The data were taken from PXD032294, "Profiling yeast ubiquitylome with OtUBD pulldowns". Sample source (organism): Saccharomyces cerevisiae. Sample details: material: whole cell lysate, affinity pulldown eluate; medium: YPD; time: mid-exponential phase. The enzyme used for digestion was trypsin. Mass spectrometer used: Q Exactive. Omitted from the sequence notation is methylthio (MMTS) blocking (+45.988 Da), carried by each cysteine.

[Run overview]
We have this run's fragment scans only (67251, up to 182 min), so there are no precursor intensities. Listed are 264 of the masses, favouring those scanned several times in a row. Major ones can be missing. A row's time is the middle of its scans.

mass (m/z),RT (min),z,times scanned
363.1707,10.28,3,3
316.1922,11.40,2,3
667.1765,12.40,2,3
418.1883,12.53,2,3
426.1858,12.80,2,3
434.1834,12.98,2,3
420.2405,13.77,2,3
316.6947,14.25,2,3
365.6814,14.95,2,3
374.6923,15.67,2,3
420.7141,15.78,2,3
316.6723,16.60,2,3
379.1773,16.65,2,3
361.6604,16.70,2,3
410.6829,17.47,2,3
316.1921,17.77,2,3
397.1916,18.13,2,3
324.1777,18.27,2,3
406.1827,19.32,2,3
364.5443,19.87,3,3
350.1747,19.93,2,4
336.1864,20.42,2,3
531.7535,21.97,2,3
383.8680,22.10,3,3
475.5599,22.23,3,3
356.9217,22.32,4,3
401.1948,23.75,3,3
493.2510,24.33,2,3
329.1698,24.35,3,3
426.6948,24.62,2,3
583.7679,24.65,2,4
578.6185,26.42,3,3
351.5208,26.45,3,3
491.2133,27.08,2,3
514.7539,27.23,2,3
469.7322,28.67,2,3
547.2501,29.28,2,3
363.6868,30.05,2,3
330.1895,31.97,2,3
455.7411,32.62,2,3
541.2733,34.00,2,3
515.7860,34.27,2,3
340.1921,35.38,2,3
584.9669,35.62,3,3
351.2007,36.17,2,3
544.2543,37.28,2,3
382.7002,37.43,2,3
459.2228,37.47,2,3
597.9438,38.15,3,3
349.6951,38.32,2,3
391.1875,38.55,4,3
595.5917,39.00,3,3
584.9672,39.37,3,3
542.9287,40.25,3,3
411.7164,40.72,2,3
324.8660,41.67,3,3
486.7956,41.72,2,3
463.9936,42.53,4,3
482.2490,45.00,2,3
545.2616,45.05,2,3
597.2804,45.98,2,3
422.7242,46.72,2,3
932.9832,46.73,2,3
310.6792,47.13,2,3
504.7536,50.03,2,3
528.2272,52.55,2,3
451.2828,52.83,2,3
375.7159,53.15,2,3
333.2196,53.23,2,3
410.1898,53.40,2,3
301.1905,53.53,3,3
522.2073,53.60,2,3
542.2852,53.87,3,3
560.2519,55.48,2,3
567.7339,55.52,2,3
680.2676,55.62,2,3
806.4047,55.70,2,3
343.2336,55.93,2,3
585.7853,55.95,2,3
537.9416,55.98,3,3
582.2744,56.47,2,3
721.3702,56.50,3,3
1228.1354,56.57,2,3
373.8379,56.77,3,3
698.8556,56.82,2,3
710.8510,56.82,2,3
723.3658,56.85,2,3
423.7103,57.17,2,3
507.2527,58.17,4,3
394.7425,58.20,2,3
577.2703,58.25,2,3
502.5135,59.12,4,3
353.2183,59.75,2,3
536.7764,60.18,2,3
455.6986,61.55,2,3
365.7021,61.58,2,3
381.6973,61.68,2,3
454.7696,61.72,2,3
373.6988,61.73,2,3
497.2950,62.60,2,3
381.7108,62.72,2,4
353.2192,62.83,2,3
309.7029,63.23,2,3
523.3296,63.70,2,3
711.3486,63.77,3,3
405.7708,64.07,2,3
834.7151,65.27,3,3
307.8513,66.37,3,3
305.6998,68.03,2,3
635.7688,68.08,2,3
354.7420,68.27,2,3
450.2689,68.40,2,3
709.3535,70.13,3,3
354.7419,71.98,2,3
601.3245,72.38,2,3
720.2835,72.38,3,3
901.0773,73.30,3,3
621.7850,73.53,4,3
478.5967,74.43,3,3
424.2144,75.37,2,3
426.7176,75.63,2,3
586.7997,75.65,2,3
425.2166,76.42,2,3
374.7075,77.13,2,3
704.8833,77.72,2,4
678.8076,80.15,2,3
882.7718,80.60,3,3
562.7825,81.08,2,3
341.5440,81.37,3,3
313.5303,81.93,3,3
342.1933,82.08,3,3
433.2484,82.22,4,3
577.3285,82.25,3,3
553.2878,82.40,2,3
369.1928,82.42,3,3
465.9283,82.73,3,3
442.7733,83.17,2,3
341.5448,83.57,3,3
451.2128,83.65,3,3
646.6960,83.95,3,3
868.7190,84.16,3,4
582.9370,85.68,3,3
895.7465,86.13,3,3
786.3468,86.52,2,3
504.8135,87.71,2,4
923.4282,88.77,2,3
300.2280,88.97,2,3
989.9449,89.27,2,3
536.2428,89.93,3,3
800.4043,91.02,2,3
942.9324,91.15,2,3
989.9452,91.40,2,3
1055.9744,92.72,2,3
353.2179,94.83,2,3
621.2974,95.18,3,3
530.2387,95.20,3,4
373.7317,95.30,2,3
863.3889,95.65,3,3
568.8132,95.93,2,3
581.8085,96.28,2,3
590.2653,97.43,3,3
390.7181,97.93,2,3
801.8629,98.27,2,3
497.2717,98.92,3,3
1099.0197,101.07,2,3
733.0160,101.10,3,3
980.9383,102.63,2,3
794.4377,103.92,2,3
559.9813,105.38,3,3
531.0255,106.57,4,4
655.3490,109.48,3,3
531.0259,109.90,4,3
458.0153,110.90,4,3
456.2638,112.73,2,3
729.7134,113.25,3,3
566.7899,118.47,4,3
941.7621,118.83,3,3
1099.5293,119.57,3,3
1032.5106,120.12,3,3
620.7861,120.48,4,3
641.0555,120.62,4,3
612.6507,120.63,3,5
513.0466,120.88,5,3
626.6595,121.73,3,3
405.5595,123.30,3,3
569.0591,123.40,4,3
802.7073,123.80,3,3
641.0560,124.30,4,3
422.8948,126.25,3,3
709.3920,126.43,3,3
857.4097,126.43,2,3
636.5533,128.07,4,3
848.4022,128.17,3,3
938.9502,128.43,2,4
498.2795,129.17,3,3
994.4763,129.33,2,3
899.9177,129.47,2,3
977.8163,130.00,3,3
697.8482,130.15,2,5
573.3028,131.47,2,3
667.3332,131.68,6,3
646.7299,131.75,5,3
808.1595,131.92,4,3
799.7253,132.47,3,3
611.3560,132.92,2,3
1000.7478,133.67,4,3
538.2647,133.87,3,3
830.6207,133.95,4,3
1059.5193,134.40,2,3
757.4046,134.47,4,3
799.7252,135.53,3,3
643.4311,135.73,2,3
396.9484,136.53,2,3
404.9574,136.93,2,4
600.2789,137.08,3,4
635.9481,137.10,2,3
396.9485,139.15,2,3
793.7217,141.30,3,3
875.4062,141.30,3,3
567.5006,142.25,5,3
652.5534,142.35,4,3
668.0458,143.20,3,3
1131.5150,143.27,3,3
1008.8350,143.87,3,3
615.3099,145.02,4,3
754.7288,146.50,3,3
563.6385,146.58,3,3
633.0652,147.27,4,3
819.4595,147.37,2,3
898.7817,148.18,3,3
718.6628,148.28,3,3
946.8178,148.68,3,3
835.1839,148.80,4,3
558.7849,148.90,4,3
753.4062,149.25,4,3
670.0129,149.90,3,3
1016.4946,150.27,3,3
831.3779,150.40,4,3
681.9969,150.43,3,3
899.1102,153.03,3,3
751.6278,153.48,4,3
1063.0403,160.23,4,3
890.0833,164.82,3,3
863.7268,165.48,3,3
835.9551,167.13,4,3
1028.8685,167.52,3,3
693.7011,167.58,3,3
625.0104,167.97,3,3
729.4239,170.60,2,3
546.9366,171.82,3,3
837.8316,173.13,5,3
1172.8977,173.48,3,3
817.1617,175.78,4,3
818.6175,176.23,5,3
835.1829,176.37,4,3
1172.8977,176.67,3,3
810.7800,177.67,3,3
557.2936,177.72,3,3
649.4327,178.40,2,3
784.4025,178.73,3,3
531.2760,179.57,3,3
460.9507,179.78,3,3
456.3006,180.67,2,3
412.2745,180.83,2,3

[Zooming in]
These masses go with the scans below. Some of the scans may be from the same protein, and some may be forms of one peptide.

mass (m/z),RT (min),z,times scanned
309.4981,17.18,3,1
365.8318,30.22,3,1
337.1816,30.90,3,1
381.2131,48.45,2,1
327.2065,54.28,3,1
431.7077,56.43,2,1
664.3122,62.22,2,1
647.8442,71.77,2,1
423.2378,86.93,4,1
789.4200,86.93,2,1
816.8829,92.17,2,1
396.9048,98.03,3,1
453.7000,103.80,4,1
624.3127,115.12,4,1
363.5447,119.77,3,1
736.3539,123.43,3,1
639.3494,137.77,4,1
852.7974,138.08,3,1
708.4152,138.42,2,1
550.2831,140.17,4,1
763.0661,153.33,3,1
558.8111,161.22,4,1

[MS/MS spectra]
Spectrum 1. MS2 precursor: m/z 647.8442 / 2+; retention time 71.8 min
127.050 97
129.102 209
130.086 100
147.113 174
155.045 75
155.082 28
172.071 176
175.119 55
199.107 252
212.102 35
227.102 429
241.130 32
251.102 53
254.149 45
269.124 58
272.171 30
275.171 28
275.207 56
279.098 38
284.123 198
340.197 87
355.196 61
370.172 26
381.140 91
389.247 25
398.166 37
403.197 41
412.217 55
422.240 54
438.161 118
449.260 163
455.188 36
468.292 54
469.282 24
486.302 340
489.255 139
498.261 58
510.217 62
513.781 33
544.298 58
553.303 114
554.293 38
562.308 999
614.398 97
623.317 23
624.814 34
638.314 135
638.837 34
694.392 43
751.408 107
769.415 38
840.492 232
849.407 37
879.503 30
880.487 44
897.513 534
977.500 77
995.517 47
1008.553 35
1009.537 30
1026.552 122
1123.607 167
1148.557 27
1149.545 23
Proposed sequence: GNPEGPEKPNKK (prob. 99%)
Source protein: Fructose-bisphosphate aldolase (FBA1, P14540)
Fragment annotation:
129.10,y_1-H2O
130.09,y_1-NH3
147.11,y_1
155.05,b_2-NH3
155.08,int GP
172.07,b_2
199.11,int PE-CO
212.10,int NP
227.10,int PE
241.13,a_3
269.12,b_3
275.21,y_2
284.12,int PEG
340.20,int KPN
355.20,int PEK
370.17,a_4
381.14,b_4-NH3
389.25,y_3
398.17,b_4
412.22,int GPEK
438.16,b_5-NH3
449.26,y_8 2+
455.19,b_5
468.29,y_4-H2O
486.30,y_4
510.22,int PEGPE
513.78,y_9 2+
553.30,y_10-H2O 2+
562.31,y_10 2+
614.40,y_5
638.31,int PEGPEK
638.84,parent-H2O 2+
840.49,y_7
879.50,y_8-H2O
880.49,y_8-NH3
897.51,y_8
1008.55,y_9-H2O
1009.54,y_9-NH3
1026.55,y_9
1123.61,y_10
1148.56,b_11

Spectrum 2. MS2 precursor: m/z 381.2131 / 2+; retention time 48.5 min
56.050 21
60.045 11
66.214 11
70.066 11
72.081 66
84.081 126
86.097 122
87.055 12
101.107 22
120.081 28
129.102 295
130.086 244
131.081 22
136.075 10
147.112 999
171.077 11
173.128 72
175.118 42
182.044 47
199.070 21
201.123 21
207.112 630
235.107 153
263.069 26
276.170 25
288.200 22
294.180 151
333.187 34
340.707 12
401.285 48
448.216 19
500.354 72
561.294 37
Proposed sequence: SLIDGTR (prob. 40%) or SLLDTGR (prob. 40%)
More than one sequence is compatible with the scan.
Source protein: mRNA-binding protein PUF3 (PUF3, Q07807), if the peptide is right
Fragment annotation, assuming the first:
60.05,a_1
86.10,imm L/I
173.13,a_2
175.12,y_1
201.12,b_2
276.17,y_2
333.19,y_3
448.22,y_4
561.29,y_5

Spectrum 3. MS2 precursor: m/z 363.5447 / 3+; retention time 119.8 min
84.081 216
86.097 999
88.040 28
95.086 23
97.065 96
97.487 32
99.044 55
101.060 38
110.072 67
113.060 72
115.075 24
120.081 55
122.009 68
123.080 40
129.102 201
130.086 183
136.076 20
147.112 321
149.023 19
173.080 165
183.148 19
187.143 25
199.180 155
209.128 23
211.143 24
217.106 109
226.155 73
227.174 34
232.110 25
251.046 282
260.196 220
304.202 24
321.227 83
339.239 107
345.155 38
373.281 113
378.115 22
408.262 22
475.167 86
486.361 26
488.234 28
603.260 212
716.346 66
Proposed sequence: KPLCDLIIK (prob. 99%)
Source protein: Serine/threonine-protein kinase PRR1 (PRR1, P28708)
Fragment annotation:
84.08,imm K-NH3
86.10,imm L/I
88.04,imm D
129.10,y_1-H2O
130.09,y_1-NH3
147.11,y_1
183.15,int PL-CO
187.14,y_3 2+
199.18,int LI-CO
209.13,b_2-NH3
211.14,int PL
226.16,b_2
227.17,int LI
260.20,y_2
321.23,b_3-H2O
339.24,b_3
373.28,y_3
378.12,int LCD
475.17,int PLCD
486.36,y_4
488.23,b_4
603.26,b_5
716.35,b_6

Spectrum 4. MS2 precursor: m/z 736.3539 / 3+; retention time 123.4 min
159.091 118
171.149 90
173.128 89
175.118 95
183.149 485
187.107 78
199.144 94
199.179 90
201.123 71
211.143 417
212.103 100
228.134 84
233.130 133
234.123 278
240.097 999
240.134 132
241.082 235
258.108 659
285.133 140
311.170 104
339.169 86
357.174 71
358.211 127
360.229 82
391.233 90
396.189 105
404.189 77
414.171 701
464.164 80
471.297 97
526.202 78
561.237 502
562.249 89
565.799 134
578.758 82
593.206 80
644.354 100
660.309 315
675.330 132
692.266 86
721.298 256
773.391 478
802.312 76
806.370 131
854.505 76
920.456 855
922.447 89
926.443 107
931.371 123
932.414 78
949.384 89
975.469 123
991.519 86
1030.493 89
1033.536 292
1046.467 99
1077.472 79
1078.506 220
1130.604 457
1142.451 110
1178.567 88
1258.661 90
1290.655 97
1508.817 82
Proposed sequence: EQVGCKEEKPLFLVFHGGSG (prob. 90%)
Source protein: Fructose-bisphosphate aldolase (FBA1, P14540)
Fragment annotation:
183.15,int PL-CO
211.14,int PL
228.13,int QV
240.10,b_2-H2O
241.08,b_2-NH3
258.11,b_2
285.13,int FH
339.17,b_3-H2O
357.17,b_3
358.21,int PLF
360.23,int FLV
396.19,b_4-H2O
414.17,y_5
471.30,int PLFL
561.24,y_6
565.80,y_11 2+
578.76,b_10-H2O 2+
660.31,y_7
773.39,y_8
802.31,b_7-H2O
920.46,y_9
931.37,b_8-H2O
949.38,b_8
975.47,y_18 2+
1030.49,y_19-H2O 2+
1033.54,y_10
1077.47,b_9
1130.60,y_11

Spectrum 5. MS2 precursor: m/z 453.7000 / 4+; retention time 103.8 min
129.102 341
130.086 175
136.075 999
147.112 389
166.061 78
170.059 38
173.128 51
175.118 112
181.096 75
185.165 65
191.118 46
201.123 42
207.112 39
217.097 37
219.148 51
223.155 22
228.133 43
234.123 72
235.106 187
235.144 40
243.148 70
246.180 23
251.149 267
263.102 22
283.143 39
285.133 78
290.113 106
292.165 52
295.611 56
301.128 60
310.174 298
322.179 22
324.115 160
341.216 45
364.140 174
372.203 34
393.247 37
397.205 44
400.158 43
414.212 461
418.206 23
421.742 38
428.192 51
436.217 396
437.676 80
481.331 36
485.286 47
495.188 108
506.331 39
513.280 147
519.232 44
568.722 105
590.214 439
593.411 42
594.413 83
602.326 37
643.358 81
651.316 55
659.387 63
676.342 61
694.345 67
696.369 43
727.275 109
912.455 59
Proposed sequence: IHYVYFDFHHECR (prob. 99%)
Source protein: Phosphatidylinositol-3-phosphatase SAC1 (SAC1, P32368)
Fragment annotation:
136.08,imm Y
175.12,y_1
223.16,a_2
235.11,int FD-CO
251.15,b_2
263.10,int FD
285.13,int FH
295.61,y_4 2+
301.13,int HY
324.12,y_2
364.14,y_5 2+
400.16,int DFH
414.21,b_3
437.68,y_6 2+
485.29,a_4
495.19,y_7 2+
513.28,b_4
568.72,y_8 2+
590.21,y_4
676.34,b_5
727.28,y_5

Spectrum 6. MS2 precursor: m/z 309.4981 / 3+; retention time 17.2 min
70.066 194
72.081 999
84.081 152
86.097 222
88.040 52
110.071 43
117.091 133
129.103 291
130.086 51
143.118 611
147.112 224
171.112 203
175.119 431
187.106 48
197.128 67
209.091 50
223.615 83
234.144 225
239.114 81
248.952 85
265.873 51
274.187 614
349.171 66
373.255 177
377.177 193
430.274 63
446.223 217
Proposed sequence: THGNSGVVR (prob. 99%)
Source protein: Large ribosomal subunit protein eL33A (RPL33A, P05744) (or a close relative)
Fragment annotation:
72.08,imm V
110.07,imm H
175.12,y_1
239.11,b_2
274.19,y_2
373.26,y_3
430.27,y_4

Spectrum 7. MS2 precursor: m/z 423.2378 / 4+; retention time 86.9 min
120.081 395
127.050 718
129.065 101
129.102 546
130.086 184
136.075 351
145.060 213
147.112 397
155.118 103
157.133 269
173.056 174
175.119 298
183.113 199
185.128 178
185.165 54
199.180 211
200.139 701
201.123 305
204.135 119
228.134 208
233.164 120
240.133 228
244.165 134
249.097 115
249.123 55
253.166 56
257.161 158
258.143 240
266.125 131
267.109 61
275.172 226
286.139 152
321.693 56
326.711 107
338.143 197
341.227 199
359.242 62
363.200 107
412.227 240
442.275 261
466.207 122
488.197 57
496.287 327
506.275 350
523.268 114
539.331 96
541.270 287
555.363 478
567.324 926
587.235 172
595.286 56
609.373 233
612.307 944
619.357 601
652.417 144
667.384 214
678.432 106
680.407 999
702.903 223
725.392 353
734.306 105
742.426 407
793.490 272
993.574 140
Proposed sequence: GDIALRPEILAEHQK (prob. 99%)
Source protein: Fructose-bisphosphate aldolase (FBA1, P14540)
Fragment annotation:
129.10,y_1-H2O
130.09,y_1-NH3
145.06,a_2
147.11,y_1
173.06,b_2
257.16,y_2-H2O
258.14,a_3
275.17,y_2
286.14,b_3
338.14,int AEH
341.23,int ALR
363.20,y_6 2+
412.23,y_3
466.21,int AEHQ
496.29,int LRPE
523.27,y_4-H2O
541.27,y_4
595.29,y_5-NH3
612.31,y_5
667.38,y_11 2+
702.90,y_12 2+
725.39,y_6

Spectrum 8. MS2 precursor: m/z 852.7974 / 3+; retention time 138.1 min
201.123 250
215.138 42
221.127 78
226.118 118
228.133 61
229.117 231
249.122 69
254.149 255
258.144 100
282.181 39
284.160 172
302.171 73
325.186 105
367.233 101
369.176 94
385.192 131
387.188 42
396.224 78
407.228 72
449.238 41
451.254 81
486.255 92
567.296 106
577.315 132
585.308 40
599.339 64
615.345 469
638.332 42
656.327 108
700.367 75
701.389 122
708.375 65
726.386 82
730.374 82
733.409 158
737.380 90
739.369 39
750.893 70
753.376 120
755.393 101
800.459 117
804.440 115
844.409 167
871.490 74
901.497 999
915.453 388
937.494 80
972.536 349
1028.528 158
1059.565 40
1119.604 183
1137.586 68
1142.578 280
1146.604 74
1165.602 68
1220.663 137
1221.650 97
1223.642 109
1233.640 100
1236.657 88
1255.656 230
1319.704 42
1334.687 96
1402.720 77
Proposed sequence: EHKFAIPAINVTSSSTAVAALEAAR picked at isotope +2 (prob. 90%)
Source protein: Fructose-bisphosphate aldolase (FBA1, P14540)
Fragment annotation:
701.39,y_7
708.38,b_6-H2O
726.39,b_6
800.46,y_8
871.49,y_9
972.54,y_10
1059.57,y_11
1119.60,b_22 2+
1146.60,y_12
1220.66,b_11
1233.64,y_13
1334.69,y_14

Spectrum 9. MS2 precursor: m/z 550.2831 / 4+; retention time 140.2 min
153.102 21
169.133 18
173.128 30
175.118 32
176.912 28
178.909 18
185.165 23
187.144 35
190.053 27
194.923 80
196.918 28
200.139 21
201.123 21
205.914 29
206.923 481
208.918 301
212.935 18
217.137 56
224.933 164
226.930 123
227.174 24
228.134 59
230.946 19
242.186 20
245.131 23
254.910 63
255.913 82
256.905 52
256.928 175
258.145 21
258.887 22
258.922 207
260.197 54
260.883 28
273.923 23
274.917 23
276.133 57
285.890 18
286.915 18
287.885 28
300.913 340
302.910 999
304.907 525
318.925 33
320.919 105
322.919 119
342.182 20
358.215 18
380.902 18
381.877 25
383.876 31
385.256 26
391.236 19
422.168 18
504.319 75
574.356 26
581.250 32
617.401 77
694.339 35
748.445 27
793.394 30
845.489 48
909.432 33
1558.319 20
Proposed sequence: DKNHALNLEDDSPMILMIK picked at isotope +1 (prob. 90%)
Source protein: mRNA-binding protein PUF3 (PUF3, Q07807)
Fragment annotation:
242.19,y_2-H2O
260.20,y_2
391.24,y_3
504.32,y_4
617.40,y_5
694.34,y_12-NH3 2+
748.45,y_6
793.39,b_7
845.49,y_7

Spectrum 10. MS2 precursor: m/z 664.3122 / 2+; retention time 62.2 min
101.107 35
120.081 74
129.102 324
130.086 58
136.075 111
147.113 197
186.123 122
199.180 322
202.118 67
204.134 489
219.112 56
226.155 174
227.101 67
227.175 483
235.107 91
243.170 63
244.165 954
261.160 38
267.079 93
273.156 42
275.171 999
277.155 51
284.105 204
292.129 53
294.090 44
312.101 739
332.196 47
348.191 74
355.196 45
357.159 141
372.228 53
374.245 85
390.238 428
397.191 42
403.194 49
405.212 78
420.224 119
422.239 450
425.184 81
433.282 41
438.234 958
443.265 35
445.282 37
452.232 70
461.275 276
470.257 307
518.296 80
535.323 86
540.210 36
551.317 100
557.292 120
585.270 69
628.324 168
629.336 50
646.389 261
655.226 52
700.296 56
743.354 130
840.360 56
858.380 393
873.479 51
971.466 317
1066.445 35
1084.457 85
Proposed sequence: not identified

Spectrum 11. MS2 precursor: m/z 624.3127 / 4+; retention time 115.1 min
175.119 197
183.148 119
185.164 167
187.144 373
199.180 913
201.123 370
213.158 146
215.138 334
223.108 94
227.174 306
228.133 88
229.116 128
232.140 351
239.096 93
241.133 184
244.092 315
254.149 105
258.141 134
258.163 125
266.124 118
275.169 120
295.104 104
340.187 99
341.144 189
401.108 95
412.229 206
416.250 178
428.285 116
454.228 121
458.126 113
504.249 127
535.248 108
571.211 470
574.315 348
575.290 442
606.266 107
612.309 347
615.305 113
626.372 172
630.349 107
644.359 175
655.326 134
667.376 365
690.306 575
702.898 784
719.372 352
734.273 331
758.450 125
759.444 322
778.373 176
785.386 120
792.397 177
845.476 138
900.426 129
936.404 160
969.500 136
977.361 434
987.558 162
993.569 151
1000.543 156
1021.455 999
Relative to scan 7, the neutral mass is about 804.30 Da heavier. The peaks in common include that scan's y_2, y_3, y_5, y_11 2+ and y_12 2+. Shifted by that mass: that scan's b_2 to 977.36 (b_9 here).
Proposed sequence: NCHGLYAGDIALRPEILAEHQK (prob. 99%)
Source protein: Fructose-bisphosphate aldolase (FBA1, P14540)
Fragment annotation:
244.09,int AGD
258.14,y_2-NH3
275.17,y_2
340.19,int PEI
401.11,b_3
412.23,y_3
458.13,b_4
571.21,b_5
612.31,y_5
667.38,y_11 2+
702.90,y_12 2+
734.27,b_6
759.44,y_13 2+
845.48,y_15 2+
977.36,b_9

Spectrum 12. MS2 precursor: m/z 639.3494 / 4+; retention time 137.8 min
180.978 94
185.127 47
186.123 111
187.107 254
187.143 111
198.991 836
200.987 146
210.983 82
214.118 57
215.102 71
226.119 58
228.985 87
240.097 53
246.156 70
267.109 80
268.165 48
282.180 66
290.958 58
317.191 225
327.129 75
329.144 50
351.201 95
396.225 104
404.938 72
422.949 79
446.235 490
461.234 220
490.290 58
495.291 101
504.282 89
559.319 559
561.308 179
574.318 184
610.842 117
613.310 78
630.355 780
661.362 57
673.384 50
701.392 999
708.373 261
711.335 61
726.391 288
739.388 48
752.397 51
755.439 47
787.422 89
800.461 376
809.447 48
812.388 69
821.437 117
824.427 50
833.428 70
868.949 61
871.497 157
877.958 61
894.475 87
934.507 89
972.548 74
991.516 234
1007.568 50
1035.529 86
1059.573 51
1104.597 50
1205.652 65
Proposed sequence: EHKFAIPAINVTSSSTAVAALEAAR (prob. 90%)
Source protein: Fructose-bisphosphate aldolase (FBA1, P14540)
Fragment annotation:
185.13,int AI
186.12,int NV-CO
214.12,int NV
246.16,y_2
267.11,b_2
282.18,int AIP
317.19,y_3
351.20,y_7 2+
396.23,int PAIN
446.24,y_4
495.29,b_9-H2O 2+
504.28,b_9 2+
559.32,y_5
561.31,b_10 2+
610.84,b_11 2+
613.31,b_5
630.36,y_6
661.36,b_12 2+
701.39,y_7
708.37,b_6-H2O
726.39,b_6
739.39,b_14-H2O 2+
800.46,y_8
833.43,b_16-H2O 2+
868.95,b_17-H2O 2+
871.50,y_9
877.96,b_17 2+
894.48,b_8
972.55,y_10
1007.57,b_9
1059.57,y_11
1104.60,b_10-NH3

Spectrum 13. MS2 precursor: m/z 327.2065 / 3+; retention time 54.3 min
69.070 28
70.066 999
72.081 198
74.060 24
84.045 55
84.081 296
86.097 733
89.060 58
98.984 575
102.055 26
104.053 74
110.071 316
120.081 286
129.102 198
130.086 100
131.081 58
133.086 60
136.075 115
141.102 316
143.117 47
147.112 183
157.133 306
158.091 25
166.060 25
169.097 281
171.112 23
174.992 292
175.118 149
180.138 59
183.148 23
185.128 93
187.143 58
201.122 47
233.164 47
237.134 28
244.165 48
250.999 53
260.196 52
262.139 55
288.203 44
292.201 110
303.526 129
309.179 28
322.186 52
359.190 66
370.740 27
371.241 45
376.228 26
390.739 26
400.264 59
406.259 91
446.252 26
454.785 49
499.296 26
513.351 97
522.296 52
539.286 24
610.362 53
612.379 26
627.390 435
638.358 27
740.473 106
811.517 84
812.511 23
Proposed sequence: APAINLRPK (prob. 99%)
Source protein: Sphingolipid C4-hydroxylase SUR2 (SUR2, P38992)
Fragment annotation:
70.07,imm P
74.06,y_1 2+
84.08,imm K-NH3
86.10,imm L/I
129.10,y_1-H2O
130.09,y_1-NH3
141.10,a_2
147.11,y_1
157.13,int AI-CO
169.10,b_2
185.13,int AI
244.17,y_2
303.53,y_8 3+
370.74,y_6 2+
400.26,y_3
406.26,y_7 2+
454.79,y_8 2+
513.35,y_4
610.36,y_5-NH3
627.39,y_5
740.47,y_6
811.52,y_7

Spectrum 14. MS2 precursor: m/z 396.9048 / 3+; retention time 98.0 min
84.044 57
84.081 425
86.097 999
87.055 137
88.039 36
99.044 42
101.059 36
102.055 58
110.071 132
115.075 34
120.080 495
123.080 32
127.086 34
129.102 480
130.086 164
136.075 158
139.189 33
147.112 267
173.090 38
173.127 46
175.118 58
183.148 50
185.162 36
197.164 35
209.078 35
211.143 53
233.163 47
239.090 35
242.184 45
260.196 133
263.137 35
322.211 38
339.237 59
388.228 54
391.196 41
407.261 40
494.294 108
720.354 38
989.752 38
Proposed sequence: KLPLNESFLK (prob. 99%)
Source protein: Pre-mRNA-splicing factor SLT11 (ECM2, P38241)
Fragment annotation:
84.04,imm E-H2O
84.08,imm K-NH3
86.10,imm L/I
87.06,imm N
102.06,imm E
120.08,imm F
129.10,y_1-H2O
130.09,y_1-NH3
147.11,y_1
183.15,int LP-CO
211.14,int LP
242.18,b_2
260.20,y_2
322.21,b_3-NH3
339.24,b_3
407.26,y_3
494.29,y_4
720.35,y_6-NH3

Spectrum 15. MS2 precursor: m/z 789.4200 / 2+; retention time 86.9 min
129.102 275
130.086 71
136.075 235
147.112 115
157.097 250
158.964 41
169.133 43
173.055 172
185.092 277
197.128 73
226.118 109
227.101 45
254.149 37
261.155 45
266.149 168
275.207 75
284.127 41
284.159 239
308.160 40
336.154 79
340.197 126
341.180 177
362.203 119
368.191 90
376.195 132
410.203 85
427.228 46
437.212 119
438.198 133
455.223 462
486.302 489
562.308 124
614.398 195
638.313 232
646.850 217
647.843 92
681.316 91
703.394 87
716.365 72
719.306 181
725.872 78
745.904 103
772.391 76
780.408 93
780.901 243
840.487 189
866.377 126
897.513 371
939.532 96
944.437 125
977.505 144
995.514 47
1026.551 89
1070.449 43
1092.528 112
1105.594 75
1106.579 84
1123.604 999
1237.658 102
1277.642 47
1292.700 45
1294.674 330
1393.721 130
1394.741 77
Against scan 1, this peptide measures about 283.15 Da heavier. Recurring here: that scan's y_2, y_4, y_5, y_7, y_8, y_9, y_10 and y_10 2+. Moved by the same mass: scan 1's b_2 to 455.22 (b_5 here), b_4 to 681.32 (b_7 here).
Proposed sequence: SPVGNPEGPEKPNKK (prob. 99%)
Source protein: Fructose-bisphosphate aldolase (FBA1, P14540)
Fragment annotation:
129.10,y_1-H2O
130.09,y_1-NH3
147.11,y_1
157.10,a_2
169.13,int PV-CO
185.09,b_2
197.13,int PV
227.10,int PE
254.15,int PVG
266.15,b_3-H2O
275.21,y_2
284.16,b_3
340.20,int KPN
341.18,b_4
368.19,int PVGN
427.23,a_5
437.21,b_5-H2O
438.20,b_5-NH3
455.22,b_5
486.30,y_4
562.31,y_10 2+
614.40,y_5
638.31,int PEGPEK
647.84,y_12 2+
681.32,b_7
716.37,b_14 2+
745.90,y_14 2+
780.41,parent-H2O 2+
780.90,parent-NH3 2+
840.49,y_7
897.51,y_8
1026.55,y_9
1092.53,b_11
1105.59,y_10-H2O
1106.58,y_10-NH3
1123.60,y_10
1237.66,y_11
1277.64,y_12-NH3
1294.67,y_12
1393.72,y_13

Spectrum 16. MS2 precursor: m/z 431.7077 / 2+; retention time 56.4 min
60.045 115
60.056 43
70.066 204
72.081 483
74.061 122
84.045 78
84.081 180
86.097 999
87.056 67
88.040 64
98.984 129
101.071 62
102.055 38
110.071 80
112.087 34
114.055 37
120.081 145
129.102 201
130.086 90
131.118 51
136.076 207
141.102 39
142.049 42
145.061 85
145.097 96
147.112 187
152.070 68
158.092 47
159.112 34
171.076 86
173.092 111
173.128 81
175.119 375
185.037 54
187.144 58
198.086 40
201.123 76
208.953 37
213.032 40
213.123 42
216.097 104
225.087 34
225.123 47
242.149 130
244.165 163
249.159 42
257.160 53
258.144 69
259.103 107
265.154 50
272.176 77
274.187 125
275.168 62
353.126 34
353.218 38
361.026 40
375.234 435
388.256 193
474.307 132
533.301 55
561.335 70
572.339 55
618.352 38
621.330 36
Proposed sequence: no confident match

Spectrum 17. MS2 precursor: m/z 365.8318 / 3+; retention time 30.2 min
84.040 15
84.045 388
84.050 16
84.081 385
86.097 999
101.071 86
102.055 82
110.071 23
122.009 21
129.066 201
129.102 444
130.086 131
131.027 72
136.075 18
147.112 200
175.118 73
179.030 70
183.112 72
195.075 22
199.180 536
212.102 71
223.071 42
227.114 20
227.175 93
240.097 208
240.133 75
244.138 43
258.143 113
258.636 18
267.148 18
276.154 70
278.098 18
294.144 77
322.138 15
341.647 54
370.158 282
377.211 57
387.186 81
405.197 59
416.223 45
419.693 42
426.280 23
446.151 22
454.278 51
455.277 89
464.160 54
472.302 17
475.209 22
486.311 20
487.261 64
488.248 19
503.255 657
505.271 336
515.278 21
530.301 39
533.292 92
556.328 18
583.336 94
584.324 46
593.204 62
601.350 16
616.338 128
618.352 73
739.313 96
Proposed sequence: EQVGCKEEK (prob. 99%)
Source protein: Fructose-bisphosphate aldolase (FBA1, P14540)
Fragment annotation:
84.05,imm E-H2O
84.08,imm K-NH3
101.07,imm Q
102.06,a_1
129.10,y_1-H2O
130.09,y_1-NH3
147.11,y_1
240.10,b_2-H2O
258.14,y_2-H2O
258.64,y_4-NH3 2+
267.15,y_4 2+
276.15,y_2
341.65,y_5 2+
370.16,y_6 2+
387.19,y_3-H2O
405.20,y_3
419.69,y_7 2+
464.16,int GCKE
475.21,y_8-NH3 2+
515.28,y_4-H2O
533.29,y_4
739.31,y_6

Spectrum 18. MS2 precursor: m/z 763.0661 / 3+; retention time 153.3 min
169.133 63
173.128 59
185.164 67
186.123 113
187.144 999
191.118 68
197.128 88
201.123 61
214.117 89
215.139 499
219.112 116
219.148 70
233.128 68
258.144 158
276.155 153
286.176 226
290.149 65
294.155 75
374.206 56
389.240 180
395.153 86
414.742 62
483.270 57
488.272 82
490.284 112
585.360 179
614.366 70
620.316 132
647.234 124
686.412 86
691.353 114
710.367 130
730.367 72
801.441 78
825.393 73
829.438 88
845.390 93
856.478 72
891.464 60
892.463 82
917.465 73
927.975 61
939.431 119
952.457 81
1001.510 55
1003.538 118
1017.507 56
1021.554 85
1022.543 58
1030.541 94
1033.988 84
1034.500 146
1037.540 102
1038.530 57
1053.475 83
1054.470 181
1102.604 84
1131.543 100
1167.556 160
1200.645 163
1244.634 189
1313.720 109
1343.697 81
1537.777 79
Proposed sequence: TLAFAFVGHVLNTDDTPVIEK (prob. 90%)
Source protein: Partitioning protein REP1 (REP1, P03871)
Fragment annotation:
187.14,a_2
191.12,int AF-CO
197.13,b_2-H2O
215.14,b_2
219.11,int AF
258.14,y_2-H2O
276.16,y_2
286.18,b_3
290.15,int AFA
294.16,int VGH
389.24,y_3
585.36,y_5
686.41,y_6
801.44,y_7
892.46,y_16 2+
927.98,y_17 2+
1001.51,y_18 2+
1017.51,y_9
1131.54,y_10
1244.63,y_11
1343.70,y_12
1537.78,y_14

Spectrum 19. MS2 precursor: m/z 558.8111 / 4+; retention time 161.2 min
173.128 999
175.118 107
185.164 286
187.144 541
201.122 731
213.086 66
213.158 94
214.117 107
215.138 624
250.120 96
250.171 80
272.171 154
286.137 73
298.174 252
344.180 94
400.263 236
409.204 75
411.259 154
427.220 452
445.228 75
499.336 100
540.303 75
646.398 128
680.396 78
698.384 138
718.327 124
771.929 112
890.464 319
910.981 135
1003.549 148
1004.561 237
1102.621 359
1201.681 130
Proposed sequence: ISIVNYFGHVVLDEFVKPR (prob. 99%)
Source protein: RNA exonuclease 4 (REX4, Q08237)
Fragment annotation:
173.13,a_2
175.12,y_1
185.16,int IV-CO
201.12,b_2
213.16,int IV
214.12,int VN
250.17,y_4 2+
272.17,y_2
400.26,y_3
499.34,y_4
646.40,y_5
698.38,y_12 2+
771.93,y_13 2+
890.46,y_7
1003.55,y_8
1102.62,y_9
1201.68,y_10

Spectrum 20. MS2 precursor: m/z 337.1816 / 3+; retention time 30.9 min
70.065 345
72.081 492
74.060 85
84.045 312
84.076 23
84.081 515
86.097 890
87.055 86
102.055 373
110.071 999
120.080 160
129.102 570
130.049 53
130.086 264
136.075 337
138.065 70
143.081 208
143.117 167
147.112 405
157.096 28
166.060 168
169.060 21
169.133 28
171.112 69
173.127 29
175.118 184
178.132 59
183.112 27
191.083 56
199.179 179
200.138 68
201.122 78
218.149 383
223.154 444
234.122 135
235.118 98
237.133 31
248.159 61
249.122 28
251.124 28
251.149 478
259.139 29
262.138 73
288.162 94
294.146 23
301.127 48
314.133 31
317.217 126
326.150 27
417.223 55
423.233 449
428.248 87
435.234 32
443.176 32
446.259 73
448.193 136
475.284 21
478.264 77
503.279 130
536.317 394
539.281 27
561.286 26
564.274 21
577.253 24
Proposed sequence: IHPSEEVAK (prob. 99%)
Source protein: Sphingolipid C4-hydroxylase SUR2 (SUR2, P38992)
Fragment annotation:
70.07,imm P
72.08,imm V
74.06,y_1 2+
84.05,imm E-H2O
84.08,imm K-NH3
86.10,imm L/I
102.06,imm E
110.07,imm H
129.10,y_1-H2O
130.09,y_1-NH3
143.12,int VA-CO
147.11,y_1
171.11,int VA
200.14,y_2-H2O
201.12,y_2-NH3
218.15,y_2
223.15,a_2
235.12,int HP
251.15,b_2
314.13,int PSE
317.22,y_3
417.22,b_4-H2O
428.25,y_4-H2O
435.23,b_4
443.18,int PSEE
446.26,y_4
564.27,b_5

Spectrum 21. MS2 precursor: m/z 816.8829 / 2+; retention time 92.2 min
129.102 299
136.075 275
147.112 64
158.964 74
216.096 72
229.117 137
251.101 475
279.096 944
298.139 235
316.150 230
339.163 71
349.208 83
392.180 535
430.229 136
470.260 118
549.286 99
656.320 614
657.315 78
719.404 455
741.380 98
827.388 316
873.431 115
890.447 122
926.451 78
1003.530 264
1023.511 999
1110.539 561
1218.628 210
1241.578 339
Proposed sequence: DYIMSPVGNPEGPEK (prob. 99%)
Source protein: Fructose-bisphosphate aldolase (FBA1, P14540)
Fragment annotation:
129.10,y_1-H2O
136.08,imm Y
147.11,y_1
251.10,a_2
279.10,b_2
392.18,b_3
430.23,y_4
656.32,y_6
827.39,y_8
926.45,y_9
1023.51,y_10
1110.54,y_11
1241.58,y_12

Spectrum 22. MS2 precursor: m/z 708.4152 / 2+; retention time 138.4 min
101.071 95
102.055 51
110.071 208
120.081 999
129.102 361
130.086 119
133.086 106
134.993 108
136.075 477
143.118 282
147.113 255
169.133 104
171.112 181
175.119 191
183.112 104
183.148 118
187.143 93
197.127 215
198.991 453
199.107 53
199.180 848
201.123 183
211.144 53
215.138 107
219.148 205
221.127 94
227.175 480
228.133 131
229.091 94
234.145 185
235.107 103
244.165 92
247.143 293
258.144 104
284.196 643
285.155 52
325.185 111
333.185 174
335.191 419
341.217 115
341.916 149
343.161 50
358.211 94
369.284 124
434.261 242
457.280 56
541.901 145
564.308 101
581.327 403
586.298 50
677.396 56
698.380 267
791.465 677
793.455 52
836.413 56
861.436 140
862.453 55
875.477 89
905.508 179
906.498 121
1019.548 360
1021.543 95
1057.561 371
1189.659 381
Proposed sequence: LLGINNPIFVTSK (prob. 99%)
Source protein: Serine/threonine-protein kinase PRR1 (PRR1, P28708)
Fragment annotation:
120.08,imm F
129.10,y_1-H2O
130.09,y_1-NH3
143.12,int LG-CO
147.11,y_1
171.11,int LG
183.11,int VT-H2O
183.15,int PI-CO
199.18,a_2
201.12,int VT
211.14,int PI
219.15,int FV-CO
227.18,b_2
228.13,int IN
229.09,int NN
234.15,y_2
247.14,int FV
284.20,b_3
285.16,int GIN
325.19,int NPI
335.19,y_3
358.21,int PIF
434.26,y_4
457.28,int PIFV
581.33,y_5
791.47,y_7
905.51,y_8
1019.55,y_9
1189.66,y_11

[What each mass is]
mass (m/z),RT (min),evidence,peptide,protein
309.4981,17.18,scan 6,THGNSGVVR,RPL33A (or a close relative)
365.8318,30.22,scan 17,EQVGCKEEK,FBA1
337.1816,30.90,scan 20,IHPSEEVAK,SUR2
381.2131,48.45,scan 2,SLIDGTR (only a guess),"PUF3, if the peptide is right"
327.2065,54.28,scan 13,APAINLRPK,SUR2
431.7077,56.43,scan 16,unknown,-
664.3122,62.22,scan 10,unknown,-
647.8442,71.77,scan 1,GNPEGPEKPNKK,FBA1
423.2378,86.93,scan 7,GDIALRPEILAEHQK,FBA1
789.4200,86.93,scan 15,SPVGNPEGPEKPNKK,FBA1
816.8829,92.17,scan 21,DYIMSPVGNPEGPEK,FBA1
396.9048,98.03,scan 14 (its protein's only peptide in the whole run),KLPLNESFLK,ECM2 (rests on one peptide)
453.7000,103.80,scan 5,IHYVYFDFHHECR,SAC1
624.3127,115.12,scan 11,NCHGLYAGDIALRPEILAEHQK,FBA1
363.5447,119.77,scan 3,KPLCDLIIK,PRR1
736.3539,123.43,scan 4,EQVGCKEEKPLFLVFHGGSG,FBA1
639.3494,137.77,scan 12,EHKFAIPAINVTSSSTAVAALEAAR,FBA1
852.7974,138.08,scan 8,EHKFAIPAINVTSSSTAVAALEAAR picked at isotope +2,FBA1
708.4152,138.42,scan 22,LLGINNPIFVTSK,PRR1
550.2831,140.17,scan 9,DKNHALNLEDDSPMILMIK picked at isotope +1,PUF3
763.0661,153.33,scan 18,TLAFAFVGHVLNTDDTPVIEK,REP1
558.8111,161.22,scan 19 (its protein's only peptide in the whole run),ISIVNYFGHVVLDEFVKPR,REX4 (rests on one peptide)

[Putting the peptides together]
- Scans 1, 4, 7, 8, 11, 12, 15, 17 and 21: 8 peptides of Fructose-bisphosphate aldolase (FBA1, P14540). These scans cover residues 28-52, 225-246, 250-269 and 309-327 of its 359 residues.
- Scans 3 and 22: 2 peptides of Serine/threonine-protein kinase PRR1 (PRR1, P28708). These scans cover residues 274-295 of its 518 residues.
- Scans 13 and 20: 2 peptides of Sphingolipid C4-hydroxylase SUR2 (SUR2, P38992). These scans cover residues 31-39 and 81-89 of its 349 residues.